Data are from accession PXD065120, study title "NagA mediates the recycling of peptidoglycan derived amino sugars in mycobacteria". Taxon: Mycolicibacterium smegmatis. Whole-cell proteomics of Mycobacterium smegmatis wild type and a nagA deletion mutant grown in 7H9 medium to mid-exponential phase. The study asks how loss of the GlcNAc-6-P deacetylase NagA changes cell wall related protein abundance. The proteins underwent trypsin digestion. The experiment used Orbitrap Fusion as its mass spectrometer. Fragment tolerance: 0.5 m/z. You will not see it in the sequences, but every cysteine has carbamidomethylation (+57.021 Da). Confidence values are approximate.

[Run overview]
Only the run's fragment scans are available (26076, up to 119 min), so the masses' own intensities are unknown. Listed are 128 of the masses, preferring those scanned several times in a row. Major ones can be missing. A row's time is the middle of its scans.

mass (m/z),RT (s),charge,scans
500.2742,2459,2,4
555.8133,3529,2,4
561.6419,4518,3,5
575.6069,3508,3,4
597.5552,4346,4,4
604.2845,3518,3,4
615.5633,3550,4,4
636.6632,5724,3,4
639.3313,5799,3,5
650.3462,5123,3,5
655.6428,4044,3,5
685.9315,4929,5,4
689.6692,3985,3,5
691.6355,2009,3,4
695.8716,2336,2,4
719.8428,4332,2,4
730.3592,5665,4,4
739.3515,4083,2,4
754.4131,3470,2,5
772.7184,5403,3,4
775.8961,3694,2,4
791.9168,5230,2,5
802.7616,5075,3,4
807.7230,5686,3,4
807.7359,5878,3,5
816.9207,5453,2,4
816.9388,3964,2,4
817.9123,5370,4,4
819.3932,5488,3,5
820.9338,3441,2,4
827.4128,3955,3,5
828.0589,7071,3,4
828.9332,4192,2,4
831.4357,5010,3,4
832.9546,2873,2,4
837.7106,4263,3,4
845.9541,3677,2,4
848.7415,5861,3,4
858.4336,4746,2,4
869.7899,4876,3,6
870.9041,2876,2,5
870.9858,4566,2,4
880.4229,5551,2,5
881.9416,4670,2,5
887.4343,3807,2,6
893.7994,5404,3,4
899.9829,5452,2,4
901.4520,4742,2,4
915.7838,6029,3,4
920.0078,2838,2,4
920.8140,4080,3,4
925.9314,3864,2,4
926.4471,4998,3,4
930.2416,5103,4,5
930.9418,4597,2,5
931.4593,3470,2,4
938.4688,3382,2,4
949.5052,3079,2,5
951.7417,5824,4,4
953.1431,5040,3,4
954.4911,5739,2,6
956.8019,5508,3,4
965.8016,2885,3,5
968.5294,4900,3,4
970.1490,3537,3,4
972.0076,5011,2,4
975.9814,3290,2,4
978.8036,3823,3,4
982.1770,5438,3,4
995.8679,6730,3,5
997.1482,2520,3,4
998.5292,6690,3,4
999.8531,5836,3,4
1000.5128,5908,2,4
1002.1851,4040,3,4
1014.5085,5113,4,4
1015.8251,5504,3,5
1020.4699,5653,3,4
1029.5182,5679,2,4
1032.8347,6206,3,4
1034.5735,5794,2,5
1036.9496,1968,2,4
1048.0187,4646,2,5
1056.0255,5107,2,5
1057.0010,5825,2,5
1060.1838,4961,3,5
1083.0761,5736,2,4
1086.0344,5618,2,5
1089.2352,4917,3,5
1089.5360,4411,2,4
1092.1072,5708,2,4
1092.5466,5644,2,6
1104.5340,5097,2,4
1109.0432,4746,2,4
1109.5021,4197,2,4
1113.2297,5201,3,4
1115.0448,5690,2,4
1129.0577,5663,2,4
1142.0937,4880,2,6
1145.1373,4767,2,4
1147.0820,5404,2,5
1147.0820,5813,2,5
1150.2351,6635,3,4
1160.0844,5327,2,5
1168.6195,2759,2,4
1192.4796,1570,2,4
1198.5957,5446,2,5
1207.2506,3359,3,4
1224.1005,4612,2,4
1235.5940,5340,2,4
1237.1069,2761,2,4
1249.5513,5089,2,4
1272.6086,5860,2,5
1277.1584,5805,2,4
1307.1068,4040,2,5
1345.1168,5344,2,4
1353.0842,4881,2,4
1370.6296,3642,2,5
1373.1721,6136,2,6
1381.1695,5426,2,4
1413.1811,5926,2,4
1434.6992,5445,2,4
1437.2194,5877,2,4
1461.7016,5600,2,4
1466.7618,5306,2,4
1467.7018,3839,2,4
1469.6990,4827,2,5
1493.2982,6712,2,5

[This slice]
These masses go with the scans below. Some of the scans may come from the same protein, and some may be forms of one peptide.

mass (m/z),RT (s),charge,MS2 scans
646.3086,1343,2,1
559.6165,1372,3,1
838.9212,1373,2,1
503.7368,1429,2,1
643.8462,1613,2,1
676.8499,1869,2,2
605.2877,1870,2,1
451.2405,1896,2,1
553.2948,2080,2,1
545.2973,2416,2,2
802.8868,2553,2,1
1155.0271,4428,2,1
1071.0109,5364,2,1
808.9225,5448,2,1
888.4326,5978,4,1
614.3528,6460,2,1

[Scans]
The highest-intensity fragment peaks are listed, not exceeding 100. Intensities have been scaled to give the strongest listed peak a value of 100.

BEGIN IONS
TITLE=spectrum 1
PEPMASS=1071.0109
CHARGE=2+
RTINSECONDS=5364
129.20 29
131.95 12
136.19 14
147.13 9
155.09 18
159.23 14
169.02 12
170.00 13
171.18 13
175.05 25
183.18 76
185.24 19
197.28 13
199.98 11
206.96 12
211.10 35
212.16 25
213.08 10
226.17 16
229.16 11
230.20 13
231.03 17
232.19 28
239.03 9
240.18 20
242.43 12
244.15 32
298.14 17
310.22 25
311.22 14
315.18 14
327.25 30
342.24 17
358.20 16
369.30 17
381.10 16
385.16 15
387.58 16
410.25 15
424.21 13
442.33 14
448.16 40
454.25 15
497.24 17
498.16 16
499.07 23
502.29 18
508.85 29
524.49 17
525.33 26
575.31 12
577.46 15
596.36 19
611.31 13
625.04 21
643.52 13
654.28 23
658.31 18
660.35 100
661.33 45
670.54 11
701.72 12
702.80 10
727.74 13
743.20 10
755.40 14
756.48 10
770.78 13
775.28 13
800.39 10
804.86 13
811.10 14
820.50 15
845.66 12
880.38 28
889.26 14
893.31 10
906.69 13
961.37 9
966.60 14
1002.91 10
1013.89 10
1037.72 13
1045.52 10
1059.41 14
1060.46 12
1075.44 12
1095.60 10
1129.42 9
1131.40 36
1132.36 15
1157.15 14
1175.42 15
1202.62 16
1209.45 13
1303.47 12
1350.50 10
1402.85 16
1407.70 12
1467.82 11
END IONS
Likeliest peptide: WGAPIVVDTAGALDDPDSEGR (98%)
Fragment matches:
- 175.05: y(1)
- 232.19: y(2)
- 448.16: y(4)
- 660.35: y(6)
- 775.28: y(7)
- 1131.40: y(11)
- 1202.62: y(12)
- 1303.47: y(13)
- 244.15: b(2)
- 315.18: b(3)
- 525.33: b(5)
- 226.17: b(2)-H2O
- 820.50: b(8)-H2O
- 497.24: a(5)
- 596.36: a(6)
- 661.33: y(6) isotope
- 1132.36: y(11) isotope

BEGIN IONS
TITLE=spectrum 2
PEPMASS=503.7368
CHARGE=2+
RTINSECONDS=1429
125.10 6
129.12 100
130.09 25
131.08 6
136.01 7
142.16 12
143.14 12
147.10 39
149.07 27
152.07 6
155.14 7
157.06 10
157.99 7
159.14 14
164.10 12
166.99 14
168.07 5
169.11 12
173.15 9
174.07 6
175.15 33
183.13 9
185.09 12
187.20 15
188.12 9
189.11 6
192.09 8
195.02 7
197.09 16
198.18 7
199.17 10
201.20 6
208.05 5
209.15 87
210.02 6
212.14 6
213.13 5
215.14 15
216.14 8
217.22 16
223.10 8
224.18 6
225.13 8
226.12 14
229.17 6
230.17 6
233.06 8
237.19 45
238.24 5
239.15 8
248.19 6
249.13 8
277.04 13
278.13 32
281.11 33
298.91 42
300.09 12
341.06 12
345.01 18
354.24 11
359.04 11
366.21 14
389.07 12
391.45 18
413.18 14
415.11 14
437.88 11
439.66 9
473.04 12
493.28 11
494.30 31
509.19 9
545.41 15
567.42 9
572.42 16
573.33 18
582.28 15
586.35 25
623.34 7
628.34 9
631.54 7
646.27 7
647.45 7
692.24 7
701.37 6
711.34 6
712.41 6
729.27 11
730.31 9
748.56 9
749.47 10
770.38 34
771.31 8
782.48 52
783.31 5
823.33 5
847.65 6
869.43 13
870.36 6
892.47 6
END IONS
Likeliest peptide: HVFESEMK (99%)
Fragment matches:
- 147.10: y(1)
- 278.13: y(2)
- 494.30: y(4)
- 623.34: y(5)
- 770.38: y(6)
- 869.43: y(7)
- 237.19: b(2)
- 729.27: b(6)
- 129.12: y(1)-H2O
- 366.21: b(3)-H2O
- 582.28: b(5)-H2O
- 711.34: b(6)-H2O
- 209.15: a(2)
- 701.37: a(6)
- 771.31: y(6) isotope
- 870.36: y(7) isotope

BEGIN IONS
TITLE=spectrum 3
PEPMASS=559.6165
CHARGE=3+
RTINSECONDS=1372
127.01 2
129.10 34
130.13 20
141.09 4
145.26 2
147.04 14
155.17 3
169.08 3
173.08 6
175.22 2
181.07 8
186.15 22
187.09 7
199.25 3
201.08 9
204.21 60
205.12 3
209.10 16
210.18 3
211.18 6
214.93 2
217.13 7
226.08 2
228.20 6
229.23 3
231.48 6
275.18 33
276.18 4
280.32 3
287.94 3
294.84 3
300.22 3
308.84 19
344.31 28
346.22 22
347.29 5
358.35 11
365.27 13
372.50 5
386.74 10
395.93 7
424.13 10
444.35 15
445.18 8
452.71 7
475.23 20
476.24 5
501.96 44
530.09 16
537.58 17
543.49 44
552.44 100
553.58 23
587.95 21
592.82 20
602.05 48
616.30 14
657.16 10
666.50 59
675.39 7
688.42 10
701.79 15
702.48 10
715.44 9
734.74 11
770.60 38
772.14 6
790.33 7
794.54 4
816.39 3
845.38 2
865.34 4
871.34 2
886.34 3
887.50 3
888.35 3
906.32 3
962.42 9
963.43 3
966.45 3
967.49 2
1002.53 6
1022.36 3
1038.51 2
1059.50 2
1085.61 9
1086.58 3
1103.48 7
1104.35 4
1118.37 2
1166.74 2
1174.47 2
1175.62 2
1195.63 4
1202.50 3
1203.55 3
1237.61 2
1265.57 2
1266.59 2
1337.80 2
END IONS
Likeliest peptide: HARPPGVGDDTVEAAGK (99%)
Fragment matches:
- 147.04: y(1)
- 204.21: y(2)
- 275.18: y(3)
- 346.22: y(4)
- 475.23: y(5)
- 675.39: y(7)
- 790.33: y(8)
- 962.42: y(10)
- 734.74: y(15)++
- 770.60: y(16)++
- 209.10: b(2)
- 365.27: b(3)
- 616.30: b(6)
- 308.84: b(6)++
- 715.44: b(7)
- 358.35: b(7)++
- 887.50: b(9)
- 1002.53: b(10)
- 501.96: b(10)++
- 1103.48: b(11)
- 552.44: b(11)++
- 1202.50: b(12)
- 602.05: b(12)++
- 666.50: b(13)++
- 701.79: b(14)++
- 129.10: y(1)-H2O
- 186.15: y(2)-H2O
- 888.35: y(9)-NH3
- 543.49: b(11)-H2O++
- 592.82: b(12)-H2O++
- 181.07: a(2)
- 386.74: b(8)++ or y(8)-H2O++
- 444.35: b(9)++ or y(9)-H2O++
- 657.16: y(14)++ or b(13)-H2O++
- 476.24: y(5) isotope
- 963.43: y(10) isotope
- 1104.35: b(11) isotope

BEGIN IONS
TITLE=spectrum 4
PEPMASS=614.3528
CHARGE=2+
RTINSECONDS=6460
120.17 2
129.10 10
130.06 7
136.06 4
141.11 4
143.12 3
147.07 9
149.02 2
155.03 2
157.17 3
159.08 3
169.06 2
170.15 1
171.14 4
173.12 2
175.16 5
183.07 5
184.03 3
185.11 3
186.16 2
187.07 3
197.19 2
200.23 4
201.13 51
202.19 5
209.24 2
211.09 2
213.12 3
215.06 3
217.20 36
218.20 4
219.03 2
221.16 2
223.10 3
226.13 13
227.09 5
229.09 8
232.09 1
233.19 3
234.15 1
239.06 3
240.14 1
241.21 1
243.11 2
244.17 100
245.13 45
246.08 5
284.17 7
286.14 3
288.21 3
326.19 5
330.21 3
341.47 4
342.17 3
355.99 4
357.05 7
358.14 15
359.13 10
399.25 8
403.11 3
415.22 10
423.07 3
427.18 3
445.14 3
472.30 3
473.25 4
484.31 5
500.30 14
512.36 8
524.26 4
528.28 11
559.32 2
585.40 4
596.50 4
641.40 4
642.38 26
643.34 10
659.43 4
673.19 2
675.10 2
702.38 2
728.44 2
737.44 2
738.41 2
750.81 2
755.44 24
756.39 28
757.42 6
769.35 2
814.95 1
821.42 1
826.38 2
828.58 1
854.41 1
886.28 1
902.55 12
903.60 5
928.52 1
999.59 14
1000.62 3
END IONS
Likeliest peptide: DLPFIGLLDPK (99%)
Fragment matches:
- 147.07: y(1)
- 244.17: y(2)
- 472.30: y(4)
- 585.40: y(5)
- 642.38: y(6)
- 755.44: y(7)
- 902.55: y(8)
- 999.59: y(9)
- 500.30: y(9)++
- 229.09: b(2)
- 326.19: b(3)
- 473.25: b(4)
- 643.34: b(6)
- 756.39: b(7)
- 129.10: y(1)-H2O
- 226.13: y(2)-H2O
- 342.17: y(3)-NH3
- 201.13: a(2)
- 445.14: a(4)
- 728.44: a(7)
- 757.42: b(7) isotope
- 903.60: y(8) isotope
- 1000.62: y(9) isotope

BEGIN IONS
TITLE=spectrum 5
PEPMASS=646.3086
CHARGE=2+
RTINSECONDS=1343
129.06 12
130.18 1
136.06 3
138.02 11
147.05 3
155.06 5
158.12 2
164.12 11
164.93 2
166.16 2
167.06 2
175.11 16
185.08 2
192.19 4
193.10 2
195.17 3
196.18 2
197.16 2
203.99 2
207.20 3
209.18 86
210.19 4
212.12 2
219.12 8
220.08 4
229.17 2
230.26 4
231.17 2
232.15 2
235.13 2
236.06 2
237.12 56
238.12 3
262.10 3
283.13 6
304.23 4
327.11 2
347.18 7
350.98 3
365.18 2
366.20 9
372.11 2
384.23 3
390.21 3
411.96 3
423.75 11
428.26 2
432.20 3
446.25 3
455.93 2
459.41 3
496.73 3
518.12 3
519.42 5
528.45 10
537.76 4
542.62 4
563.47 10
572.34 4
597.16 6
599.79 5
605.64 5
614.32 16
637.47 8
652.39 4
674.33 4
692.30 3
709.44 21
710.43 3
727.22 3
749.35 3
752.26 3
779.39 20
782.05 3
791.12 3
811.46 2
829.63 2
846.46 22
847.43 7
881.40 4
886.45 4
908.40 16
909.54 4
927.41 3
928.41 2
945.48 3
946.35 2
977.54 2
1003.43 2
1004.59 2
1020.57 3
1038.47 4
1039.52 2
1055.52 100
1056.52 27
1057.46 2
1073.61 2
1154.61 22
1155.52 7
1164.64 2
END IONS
Against scan 2, the neutral mass is about 285.14 Da heavier. The peaks in common include scan 2's b(2). Moved by the same mass: scan 2's y(1) to 432.20 (y(3) here), y(2) to 563.47 (y(4) here), y(4) to 779.39 (y(6) here), y(5) to 908.40 (y(7) here), y(6) to 1055.52 (y(8) here).
Likeliest peptide: HVFESEMKER (99%)
Fragment matches:
- 175.11: y(1)
- 304.23: y(2)
- 432.20: y(3)
- 563.47: y(4)
- 692.30: y(5)
- 779.39: y(6)
- 390.21: y(6)++
- 908.40: y(7)
- 1055.52: y(8)
- 528.45: y(8)++
- 1154.61: y(9)
- 237.12: b(2)
- 384.23: b(3)
- 158.12: y(1)-NH3
- 674.33: y(5)-H2O
- 1038.47: y(8)-NH3
- 219.12: b(2)-H2O
- 366.20: b(3)-H2O
- 209.18: a(2)
- 572.34: a(5)
- 637.47: precursor-H2O++
- 909.54: y(7) isotope
- 1039.52: y(8)-NH3 isotope
- 1056.52: y(8) isotope
- 1155.52: y(9) isotope

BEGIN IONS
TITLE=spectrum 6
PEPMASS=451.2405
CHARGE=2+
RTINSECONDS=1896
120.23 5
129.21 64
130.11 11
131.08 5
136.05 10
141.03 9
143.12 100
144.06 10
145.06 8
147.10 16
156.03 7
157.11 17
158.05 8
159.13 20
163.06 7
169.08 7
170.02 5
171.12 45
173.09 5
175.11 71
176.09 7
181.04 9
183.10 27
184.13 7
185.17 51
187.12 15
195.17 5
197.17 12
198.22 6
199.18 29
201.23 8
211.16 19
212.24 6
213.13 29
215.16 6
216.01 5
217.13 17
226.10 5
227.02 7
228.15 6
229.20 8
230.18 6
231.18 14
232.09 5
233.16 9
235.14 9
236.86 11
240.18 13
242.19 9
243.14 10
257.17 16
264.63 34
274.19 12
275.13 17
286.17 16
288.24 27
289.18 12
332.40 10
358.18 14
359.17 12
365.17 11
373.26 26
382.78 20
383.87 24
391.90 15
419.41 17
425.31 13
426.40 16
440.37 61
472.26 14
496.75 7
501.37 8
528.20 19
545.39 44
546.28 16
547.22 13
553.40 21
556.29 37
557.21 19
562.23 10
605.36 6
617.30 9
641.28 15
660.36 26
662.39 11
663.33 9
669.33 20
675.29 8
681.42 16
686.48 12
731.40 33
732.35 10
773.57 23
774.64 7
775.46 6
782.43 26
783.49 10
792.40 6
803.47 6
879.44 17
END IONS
Likeliest peptide: GLADGDVVR (99%)
Fragment matches:
- 175.11: y(1)
- 274.19: y(2)
- 373.26: y(3)
- 545.39: y(5)
- 660.36: y(6)
- 731.40: y(7)
- 171.12: b(2)
- 242.19: b(3)
- 157.11: y(1)-H2O
- 257.17: y(2)-NH3
- 143.12: a(2)
- 546.28: y(5) isotope
- 732.35: y(7) isotope

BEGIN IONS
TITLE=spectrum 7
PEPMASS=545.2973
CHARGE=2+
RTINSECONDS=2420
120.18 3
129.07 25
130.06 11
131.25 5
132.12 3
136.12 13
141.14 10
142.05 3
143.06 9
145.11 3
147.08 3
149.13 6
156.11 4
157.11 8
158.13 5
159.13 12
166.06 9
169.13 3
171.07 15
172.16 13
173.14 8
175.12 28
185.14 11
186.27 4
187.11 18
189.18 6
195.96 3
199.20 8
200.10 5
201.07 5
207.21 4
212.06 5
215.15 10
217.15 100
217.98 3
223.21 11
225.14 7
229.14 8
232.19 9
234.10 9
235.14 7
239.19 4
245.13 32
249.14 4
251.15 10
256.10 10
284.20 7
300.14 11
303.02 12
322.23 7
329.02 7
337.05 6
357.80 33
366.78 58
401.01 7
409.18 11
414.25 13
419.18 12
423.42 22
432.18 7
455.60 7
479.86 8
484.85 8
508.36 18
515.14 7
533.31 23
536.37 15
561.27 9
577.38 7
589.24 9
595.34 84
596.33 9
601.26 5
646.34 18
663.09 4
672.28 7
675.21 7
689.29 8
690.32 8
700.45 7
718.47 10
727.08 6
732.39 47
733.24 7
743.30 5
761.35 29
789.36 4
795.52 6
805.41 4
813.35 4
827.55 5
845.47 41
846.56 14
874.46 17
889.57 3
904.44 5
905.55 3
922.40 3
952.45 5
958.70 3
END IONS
Likeliest peptide: MILHSVSFR (99%)
Fragment matches:
- 175.12: y(1)
- 322.23: y(2)
- 409.18: y(3)
- 508.36: y(4)
- 595.34: y(5)
- 732.39: y(6)
- 366.78: y(6)++
- 845.47: y(7)
- 423.42: y(7)++
- 245.13: b(2)
- 157.11: y(1)-H2O
- 577.38: y(5)-H2O
- 357.80: y(6)-H2O++
- 827.55: y(7)-H2O
- 217.15: a(2)
- 536.37: precursor-H2O++
- 120.18: immonium F
- 596.33: y(5) isotope
- 733.24: y(6) isotope
- 846.56: y(7) isotope

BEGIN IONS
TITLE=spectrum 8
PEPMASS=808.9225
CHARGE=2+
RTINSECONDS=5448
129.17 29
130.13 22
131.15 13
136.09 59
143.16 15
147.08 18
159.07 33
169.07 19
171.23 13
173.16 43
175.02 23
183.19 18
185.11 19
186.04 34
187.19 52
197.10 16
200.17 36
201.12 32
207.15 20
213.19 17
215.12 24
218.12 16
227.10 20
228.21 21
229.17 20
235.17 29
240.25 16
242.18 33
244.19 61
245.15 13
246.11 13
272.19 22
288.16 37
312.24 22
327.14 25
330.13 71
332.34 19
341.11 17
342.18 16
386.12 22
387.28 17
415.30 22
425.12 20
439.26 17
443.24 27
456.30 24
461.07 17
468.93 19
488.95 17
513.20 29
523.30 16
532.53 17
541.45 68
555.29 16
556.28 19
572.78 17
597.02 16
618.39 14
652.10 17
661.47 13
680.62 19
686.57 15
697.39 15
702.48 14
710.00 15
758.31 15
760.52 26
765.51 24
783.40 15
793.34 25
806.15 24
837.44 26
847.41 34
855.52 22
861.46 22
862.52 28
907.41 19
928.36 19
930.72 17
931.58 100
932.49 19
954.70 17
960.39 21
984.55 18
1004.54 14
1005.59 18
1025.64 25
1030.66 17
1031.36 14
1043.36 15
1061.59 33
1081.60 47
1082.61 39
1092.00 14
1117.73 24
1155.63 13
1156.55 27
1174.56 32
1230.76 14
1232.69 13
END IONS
Likeliest peptide: TLDILTIADAEEAGGK (99%)
Fragment matches:
- 147.08: y(1)
- 461.07: y(5)
- 847.41: y(9)
- 960.39: y(10)
- 1061.59: y(11)
- 1174.56: y(12)
- 215.12: b(2)
- 330.13: b(3)
- 443.24: b(4)
- 556.28: b(5)
- 1156.55: b(11)
- 186.04: y(2)-H2O
- 197.10: b(2)-H2O
- 187.19: a(2)
- 415.30: a(4) or y(9)-H2O++
- 758.31: y(8)-H2O or y(15)++

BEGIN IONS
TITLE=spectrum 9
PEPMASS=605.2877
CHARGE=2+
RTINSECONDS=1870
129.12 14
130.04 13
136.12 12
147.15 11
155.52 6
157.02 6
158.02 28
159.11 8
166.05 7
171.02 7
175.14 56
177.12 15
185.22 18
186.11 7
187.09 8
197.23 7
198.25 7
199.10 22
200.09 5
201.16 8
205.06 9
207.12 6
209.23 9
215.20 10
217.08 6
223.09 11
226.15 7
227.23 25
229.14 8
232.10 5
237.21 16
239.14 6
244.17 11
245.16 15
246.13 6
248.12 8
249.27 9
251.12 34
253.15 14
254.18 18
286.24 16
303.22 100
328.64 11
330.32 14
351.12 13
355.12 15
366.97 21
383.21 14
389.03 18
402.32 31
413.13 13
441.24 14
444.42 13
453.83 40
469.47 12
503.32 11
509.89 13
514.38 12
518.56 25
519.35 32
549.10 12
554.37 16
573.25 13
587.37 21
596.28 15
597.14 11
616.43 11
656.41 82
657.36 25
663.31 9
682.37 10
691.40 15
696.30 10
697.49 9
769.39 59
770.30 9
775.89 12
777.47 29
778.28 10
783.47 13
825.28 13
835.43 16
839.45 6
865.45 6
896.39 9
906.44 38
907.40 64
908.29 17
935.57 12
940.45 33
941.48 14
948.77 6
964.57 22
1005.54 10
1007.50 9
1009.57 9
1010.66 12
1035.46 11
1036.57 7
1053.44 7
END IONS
Likeliest peptide: LRDEFMDGAR (99%)
Fragment matches:
- 175.14: y(1)
- 303.22: y(3)
- 696.30: y(6)
- 825.28: y(7)
- 940.45: y(8)
- 514.38: b(4)
- 907.40: b(7)
- 1035.46: b(9)
- 229.14: y(2)-NH3
- 253.15: b(2)-NH3
- 596.28: precursor-H2O++
- 908.29: b(7) isotope
- 941.48: y(8) isotope
- 1036.57: b(9) isotope

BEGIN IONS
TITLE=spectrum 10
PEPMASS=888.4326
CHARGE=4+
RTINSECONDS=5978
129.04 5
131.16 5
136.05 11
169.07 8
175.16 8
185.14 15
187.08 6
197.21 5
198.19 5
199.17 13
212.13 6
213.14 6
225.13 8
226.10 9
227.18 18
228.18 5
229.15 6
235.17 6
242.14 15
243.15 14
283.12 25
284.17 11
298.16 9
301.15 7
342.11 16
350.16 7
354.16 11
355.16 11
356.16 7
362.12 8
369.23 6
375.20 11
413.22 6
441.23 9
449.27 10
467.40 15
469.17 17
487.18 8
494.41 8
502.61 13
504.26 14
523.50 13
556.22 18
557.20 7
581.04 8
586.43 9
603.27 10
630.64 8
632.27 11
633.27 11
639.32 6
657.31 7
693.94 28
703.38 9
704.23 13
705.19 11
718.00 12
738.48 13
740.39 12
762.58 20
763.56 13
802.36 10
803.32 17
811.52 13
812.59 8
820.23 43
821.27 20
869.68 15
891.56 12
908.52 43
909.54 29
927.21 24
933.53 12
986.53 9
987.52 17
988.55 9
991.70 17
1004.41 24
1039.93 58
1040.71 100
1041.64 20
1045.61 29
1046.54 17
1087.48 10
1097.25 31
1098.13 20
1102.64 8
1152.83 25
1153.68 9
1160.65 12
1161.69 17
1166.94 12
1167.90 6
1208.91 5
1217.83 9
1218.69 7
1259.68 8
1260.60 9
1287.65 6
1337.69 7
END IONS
Likeliest peptide: EGNADYAVIALLQNPEDVDTYVDHPAHVELSR (99%)
Fragment matches:
- 175.16: y(1)
- 375.20: y(3)
- 504.26: y(4)
- 603.27: y(5)
- 740.39: y(6)
- 811.52: y(7)
- 908.52: y(8)
- 1045.61: y(9)
- 523.50: y(9)++
- 1160.65: y(10)
- 581.04: y(10)++
- 1259.68: y(11)
- 762.58: y(13)++
- 869.68: y(15)++
- 927.21: y(16)++
- 991.70: y(17)++
- 1039.93: y(18)++
- 693.94: y(18)+++
- 1097.25: y(19)++
- 1217.83: y(21)++
- 187.08: b(2)
- 301.15: b(3)
- 487.18: b(5)
- 820.23: b(8)
- 933.53: b(9)
- 1004.41: b(10)
- 169.07: b(2)-H2O
- 283.12: b(3)-H2O
- 354.16: b(4)-H2O
- 469.17: b(5)-H2O
- 632.27: b(6)-H2O
- 704.23: b(7)-NH3
- 802.36: b(8)-H2O
- 803.32: b(8)-NH3
- 986.53: b(10)-H2O
- 987.52: b(10)-NH3
- 136.05: immonium Y
- 812.59: y(7) isotope
- 821.27: b(8) isotope
- 909.54: y(8) isotope
- 988.55: b(10)-NH3 isotope
- 1046.54: y(9) isotope

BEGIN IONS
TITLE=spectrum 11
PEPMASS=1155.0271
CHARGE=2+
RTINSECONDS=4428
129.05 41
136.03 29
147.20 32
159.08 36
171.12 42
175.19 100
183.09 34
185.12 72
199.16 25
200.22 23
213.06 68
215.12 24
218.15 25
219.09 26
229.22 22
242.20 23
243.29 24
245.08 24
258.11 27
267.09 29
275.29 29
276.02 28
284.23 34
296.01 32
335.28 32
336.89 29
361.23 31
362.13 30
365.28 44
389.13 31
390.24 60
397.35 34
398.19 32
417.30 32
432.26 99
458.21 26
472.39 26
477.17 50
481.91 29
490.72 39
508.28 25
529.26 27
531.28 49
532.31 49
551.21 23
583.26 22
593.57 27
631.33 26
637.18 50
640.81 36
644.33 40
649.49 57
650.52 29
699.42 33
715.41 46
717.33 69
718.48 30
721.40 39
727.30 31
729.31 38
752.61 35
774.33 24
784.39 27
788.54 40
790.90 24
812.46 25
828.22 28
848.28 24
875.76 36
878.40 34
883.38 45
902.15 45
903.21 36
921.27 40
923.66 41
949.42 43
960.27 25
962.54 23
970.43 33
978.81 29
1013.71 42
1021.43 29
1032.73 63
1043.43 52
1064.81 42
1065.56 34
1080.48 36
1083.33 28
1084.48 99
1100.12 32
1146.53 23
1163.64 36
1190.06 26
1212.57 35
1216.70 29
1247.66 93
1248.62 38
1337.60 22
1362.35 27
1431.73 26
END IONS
Likeliest peptide: VVDTYGNEAIYGGSYGWSSAGR (90%)
Fragment matches:
- 175.19: y(1)
- 390.24: y(4)
- 477.17: y(5)
- 883.38: y(8)
- 970.43: y(9)
- 1084.48: y(11)
- 1247.66: y(12)
- 1431.73: y(14)
- 199.16: b(2)
- 878.40: b(8)
- 949.42: b(9)
- 215.12: y(2)-NH3
- 171.12: a(2)
- 136.03: immonium Y
- 159.08: immonium W
- 1248.62: y(12) isotope

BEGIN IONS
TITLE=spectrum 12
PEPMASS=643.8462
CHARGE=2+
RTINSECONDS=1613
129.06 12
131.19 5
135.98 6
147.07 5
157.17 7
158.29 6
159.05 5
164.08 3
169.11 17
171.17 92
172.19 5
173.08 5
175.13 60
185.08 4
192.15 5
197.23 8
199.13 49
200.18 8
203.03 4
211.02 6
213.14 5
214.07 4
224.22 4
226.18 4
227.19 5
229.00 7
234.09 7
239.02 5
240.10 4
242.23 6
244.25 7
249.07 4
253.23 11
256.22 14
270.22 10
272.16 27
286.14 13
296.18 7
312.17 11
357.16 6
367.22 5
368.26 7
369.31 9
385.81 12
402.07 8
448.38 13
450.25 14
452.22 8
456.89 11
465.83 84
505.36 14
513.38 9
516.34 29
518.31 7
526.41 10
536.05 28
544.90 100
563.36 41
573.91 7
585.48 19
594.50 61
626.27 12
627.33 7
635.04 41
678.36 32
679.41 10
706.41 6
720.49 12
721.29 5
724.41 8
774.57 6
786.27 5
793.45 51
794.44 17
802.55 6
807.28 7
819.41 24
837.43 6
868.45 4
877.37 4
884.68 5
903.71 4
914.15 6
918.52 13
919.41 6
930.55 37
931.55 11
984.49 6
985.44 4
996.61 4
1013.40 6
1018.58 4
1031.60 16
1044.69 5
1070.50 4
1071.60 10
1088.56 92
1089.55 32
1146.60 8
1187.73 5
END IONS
Likeliest peptide: VVGTHDDLFKR (99%)
Fragment matches:
- 175.13: y(1)
- 450.25: y(3)
- 563.36: y(4)
- 678.36: y(5)
- 793.45: y(6)
- 930.55: y(7)
- 465.83: y(7)++
- 1031.60: y(8)
- 516.34: y(8)++
- 1088.56: y(9)
- 544.90: y(9)++
- 1187.73: y(10)
- 594.50: y(10)++
- 199.13: b(2)
- 256.22: b(3)
- 357.16: b(4)
- 724.41: b(7)
- 837.43: b(8)
- 984.49: b(9)
- 157.17: y(1)-H2O
- 286.14: y(2)-NH3
- 456.89: y(7)-H2O++
- 1070.50: y(9)-H2O
- 1071.60: y(9)-NH3
- 585.48: y(10)-H2O++
- 706.41: b(7)-H2O
- 819.41: b(8)-H2O
- 171.17: a(2)
- 635.04: precursor-H2O++
- 679.41: y(5) isotope
- 794.44: y(6) isotope
- 931.55: y(7) isotope
- 985.44: b(9) isotope
- 1089.55: y(9) isotope

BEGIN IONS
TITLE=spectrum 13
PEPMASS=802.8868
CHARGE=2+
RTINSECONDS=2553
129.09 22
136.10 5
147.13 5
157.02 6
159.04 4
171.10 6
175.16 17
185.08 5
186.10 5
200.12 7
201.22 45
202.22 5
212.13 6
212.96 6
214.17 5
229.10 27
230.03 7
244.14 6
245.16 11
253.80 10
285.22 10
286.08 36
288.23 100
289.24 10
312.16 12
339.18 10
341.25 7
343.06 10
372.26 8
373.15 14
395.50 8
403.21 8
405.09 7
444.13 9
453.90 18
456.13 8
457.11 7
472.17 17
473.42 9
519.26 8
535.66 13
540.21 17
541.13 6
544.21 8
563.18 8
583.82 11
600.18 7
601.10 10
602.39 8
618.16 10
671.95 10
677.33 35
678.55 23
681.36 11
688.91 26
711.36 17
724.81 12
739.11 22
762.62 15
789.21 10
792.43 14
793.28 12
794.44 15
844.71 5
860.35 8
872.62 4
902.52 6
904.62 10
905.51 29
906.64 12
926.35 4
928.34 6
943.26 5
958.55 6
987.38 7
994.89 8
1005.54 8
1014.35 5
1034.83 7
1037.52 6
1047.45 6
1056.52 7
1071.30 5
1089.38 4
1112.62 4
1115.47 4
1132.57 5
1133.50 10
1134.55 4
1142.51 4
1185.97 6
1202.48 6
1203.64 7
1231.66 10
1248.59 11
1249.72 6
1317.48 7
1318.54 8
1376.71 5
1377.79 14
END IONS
Likeliest peptide: DLGADEVIDHHDLR (99%)
Fragment matches:
- 175.16: y(1)
- 288.23: y(2)
- 403.21: y(3)
- 540.21: y(4)
- 677.33: y(5)
- 792.43: y(6)
- 905.51: y(7)
- 1133.50: y(9)
- 1248.59: y(10)
- 1376.71: y(12)
- 688.91: y(12)++
- 229.10: b(2)
- 286.08: b(3)
- 472.17: b(5)
- 601.10: b(6)
- 928.34: b(9)
- 1202.48: b(11)
- 1317.48: b(12)
- 157.02: y(1)-H2O
- 1115.47: y(9)-H2O
- 339.18: b(4)-H2O
- 1047.45: b(10)-H2O
- 201.22: a(2)
- 1037.52: a(10)
- 444.13: a(5) or y(7)-H2O++
- 541.13: y(4) isotope
- 906.64: y(7) isotope
- 1134.55: y(9) isotope
- 1249.72: y(10) isotope

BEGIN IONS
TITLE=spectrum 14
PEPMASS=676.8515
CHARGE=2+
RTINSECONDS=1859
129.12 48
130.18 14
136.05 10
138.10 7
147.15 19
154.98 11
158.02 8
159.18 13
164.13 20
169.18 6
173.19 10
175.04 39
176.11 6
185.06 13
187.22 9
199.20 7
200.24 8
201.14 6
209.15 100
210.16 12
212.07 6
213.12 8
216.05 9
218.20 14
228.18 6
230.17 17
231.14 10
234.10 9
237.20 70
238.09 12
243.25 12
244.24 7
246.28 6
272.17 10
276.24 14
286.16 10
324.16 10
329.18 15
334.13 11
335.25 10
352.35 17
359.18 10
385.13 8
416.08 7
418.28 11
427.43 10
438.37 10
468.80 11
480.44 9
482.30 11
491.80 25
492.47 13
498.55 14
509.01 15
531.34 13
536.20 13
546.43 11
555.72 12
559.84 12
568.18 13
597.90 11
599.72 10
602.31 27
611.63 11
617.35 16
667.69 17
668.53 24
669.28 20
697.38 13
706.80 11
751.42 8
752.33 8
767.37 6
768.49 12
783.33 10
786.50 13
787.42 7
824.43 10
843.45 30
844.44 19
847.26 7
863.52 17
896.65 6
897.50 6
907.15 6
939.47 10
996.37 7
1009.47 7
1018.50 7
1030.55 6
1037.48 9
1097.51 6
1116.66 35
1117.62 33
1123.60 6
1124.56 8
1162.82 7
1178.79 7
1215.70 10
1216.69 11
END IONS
Likeliest peptide: HVSWGPSPSTVAK (99%)
Fragment matches:
- 147.15: y(1)
- 218.20: y(2)
- 418.28: y(4)
- 602.31: y(6)
- 786.50: y(8)
- 843.45: y(9)
- 1116.66: y(11)
- 1215.70: y(12)
- 237.20: b(2)
- 324.16: b(3)
- 751.42: b(7)
- 129.12: y(1)-H2O
- 200.24: y(2)-H2O
- 768.49: y(8)-H2O
- 1018.50: b(10)-H2O
- 209.15: a(2)
- 482.30: a(4)
- 159.18: immonium W
- 787.42: y(8) isotope
- 844.44: y(9) isotope

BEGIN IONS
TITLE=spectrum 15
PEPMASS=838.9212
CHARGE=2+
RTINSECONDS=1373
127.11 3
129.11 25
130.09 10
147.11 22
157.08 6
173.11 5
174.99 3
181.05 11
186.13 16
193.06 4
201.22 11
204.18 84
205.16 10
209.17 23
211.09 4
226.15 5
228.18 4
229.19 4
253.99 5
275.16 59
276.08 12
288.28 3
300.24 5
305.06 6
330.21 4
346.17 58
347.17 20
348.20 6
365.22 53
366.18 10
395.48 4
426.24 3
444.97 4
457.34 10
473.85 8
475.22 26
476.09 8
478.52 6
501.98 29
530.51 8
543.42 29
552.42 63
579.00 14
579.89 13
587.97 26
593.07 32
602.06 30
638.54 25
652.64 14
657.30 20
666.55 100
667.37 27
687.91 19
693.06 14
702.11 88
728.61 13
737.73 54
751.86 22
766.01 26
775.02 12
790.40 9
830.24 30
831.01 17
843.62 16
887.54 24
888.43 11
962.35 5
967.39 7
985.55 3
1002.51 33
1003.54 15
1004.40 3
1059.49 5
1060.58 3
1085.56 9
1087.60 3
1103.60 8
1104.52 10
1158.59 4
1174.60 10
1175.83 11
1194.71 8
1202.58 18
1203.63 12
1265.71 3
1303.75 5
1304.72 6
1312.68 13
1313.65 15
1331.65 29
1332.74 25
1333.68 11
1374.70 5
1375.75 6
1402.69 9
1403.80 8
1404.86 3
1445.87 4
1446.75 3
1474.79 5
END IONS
The same neutral mass as scan 3, at another charge and at about the same time. Shared peaks include that scan's b(14)++, y(1), y(2), y(3), y(4), y(5), y(8) and y(10).
Likeliest peptide: HARPPGVGDDTVEAAGK (99%)
Fragment matches:
- 147.11: y(1)
- 204.18: y(2)
- 275.16: y(3)
- 346.17: y(4)
- 475.22: y(5)
- 790.40: y(8)
- 962.35: y(10)
- 1312.68: y(14)
- 209.17: b(2)
- 365.22: b(3)
- 887.54: b(9)
- 1002.51: b(10)
- 501.98: b(10)++
- 1103.60: b(11)
- 552.42: b(11)++
- 1202.58: b(12)
- 1331.65: b(13)
- 666.55: b(13)++
- 1402.69: b(14)
- 702.11: b(14)++
- 766.01: b(16)++
- 129.11: y(1)-H2O
- 186.13: y(2)-H2O
- 457.34: y(5)-H2O
- 985.55: b(10)-NH3
- 1085.56: b(11)-H2O
- 1313.65: b(13)-H2O
- 181.05: a(2)
- 1174.60: a(12)
- 1374.70: a(14)
- 830.24: precursor-H2O++
- 366.18: b(3) isotope
- 476.09: y(5) isotope
- 1003.54: b(10) isotope
- 1203.63: b(12) isotope
- 1332.74: b(13) isotope
- 1403.80: b(14) isotope

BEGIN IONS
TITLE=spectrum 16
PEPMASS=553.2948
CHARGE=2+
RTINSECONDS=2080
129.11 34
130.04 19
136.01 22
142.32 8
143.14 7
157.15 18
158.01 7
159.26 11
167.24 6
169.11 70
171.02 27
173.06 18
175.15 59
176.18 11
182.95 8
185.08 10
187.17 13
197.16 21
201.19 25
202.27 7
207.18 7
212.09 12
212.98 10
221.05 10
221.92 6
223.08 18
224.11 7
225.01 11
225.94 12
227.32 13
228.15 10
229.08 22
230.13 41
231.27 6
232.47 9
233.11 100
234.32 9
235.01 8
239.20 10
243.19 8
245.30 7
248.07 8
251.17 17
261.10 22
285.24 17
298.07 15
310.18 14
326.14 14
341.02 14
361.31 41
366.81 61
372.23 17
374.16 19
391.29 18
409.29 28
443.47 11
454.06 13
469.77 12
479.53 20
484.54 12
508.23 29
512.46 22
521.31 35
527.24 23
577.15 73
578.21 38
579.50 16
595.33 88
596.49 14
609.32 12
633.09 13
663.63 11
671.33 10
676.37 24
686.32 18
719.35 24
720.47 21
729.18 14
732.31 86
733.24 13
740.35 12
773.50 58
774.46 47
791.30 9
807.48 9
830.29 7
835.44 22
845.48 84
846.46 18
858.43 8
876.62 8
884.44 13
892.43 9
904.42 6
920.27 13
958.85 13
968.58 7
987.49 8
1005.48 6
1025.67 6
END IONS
Relative to scan 7, this peptide measures about 16.00 Da heavier. Recurring here: that scan's y(1), y(3), y(4), y(5), y(6), y(6)++ and y(7). Shifted by that mass: that scan's b(2) to 261.10.
Likeliest peptide: M[Oxidation]ILHSVSFR (99%)
Fragment matches:
- 175.15: y(1)
- 409.29: y(3)
- 508.23: y(4)
- 595.33: y(5)
- 732.31: y(6)
- 366.81: y(6)++
- 845.48: y(7)
- 261.10: b(2)
- 374.16: b(3)
- 157.15: y(1)-H2O
- 243.19: b(2)-H2O
- 233.11: a(2)
- 596.49: y(5) isotope
- 733.24: y(6) isotope
- 846.46: y(7) isotope

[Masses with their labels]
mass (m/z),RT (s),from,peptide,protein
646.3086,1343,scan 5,HVFESEMKER,Uncharacterized protein (A0QUY0)
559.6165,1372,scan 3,HARPPGVGDDTVEAAGK,Uncharacterized protein (A0QUY0)
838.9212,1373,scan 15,HARPPGVGDDTVEAAGK,Uncharacterized protein (A0QUY0)
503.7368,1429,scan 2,HVFESEMK,Uncharacterized protein (A0QUY0)
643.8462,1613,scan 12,VVGTHDDLFKR,bisC
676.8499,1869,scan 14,HVSWGPSPSTVAK,Acyltransferase papA2 (I7GCT1)
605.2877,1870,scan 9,LRDEFMDGAR,Uncharacterized protein (A0QUY0)
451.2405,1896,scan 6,GLADGDVVR,bisC
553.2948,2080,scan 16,M[Oxidation]ILHSVSFR,Stress responsive A/B barrel domain protein (I7FA61)
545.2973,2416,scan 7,MILHSVSFR,Stress responsive A/B barrel domain protein (I7FA61)
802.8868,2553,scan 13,DLGADEVIDHHDLR,Zinc-type alcohol dehydrogenase-like protein (A0R2M2)
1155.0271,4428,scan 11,VVDTYGNEAIYGGSYGWSSAGR,bisC
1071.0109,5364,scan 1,WGAPIVVDTAGALDDPDSEGR,Four-carbon acid sugar kinase family protein (I7G2P2)
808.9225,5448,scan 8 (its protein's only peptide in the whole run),TLDILTIADAEEAGGK,Phosphoenolpyruvate synthase (A0QZ84) (rests on one peptide)
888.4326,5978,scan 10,EGNADYAVIALLQNPEDVDTYVDHPAHVELSR,Stress responsive A/B barrel domain protein (I7FA61)
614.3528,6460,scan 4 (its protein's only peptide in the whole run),DLPFIGLLDPK,hpt (rests on one peptide)

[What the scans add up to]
- Scans 2, 3, 5, 9 and 15: 4 peptides of Uncharacterized protein (MSMEG_2376, A0QUY0). These scans cover residues 20-36 and 121-140 of its 153 residues.
- Scans 6, 11 and 12: 3 peptides of Biotin sulfoxide reductase bisC (Molybdopterin oxidoreductase) (bisC, I7G9A9). These scans cover residues 96-117, 154-164 and 660-668 of its 763 residues.
- Scans 7, 10 and 16: 2 peptides of Stress responsive A/B barrel domain protein (MSMEI_1964, I7FA61). These scans cover residues 1-9 and 49-80 of its 105 residues.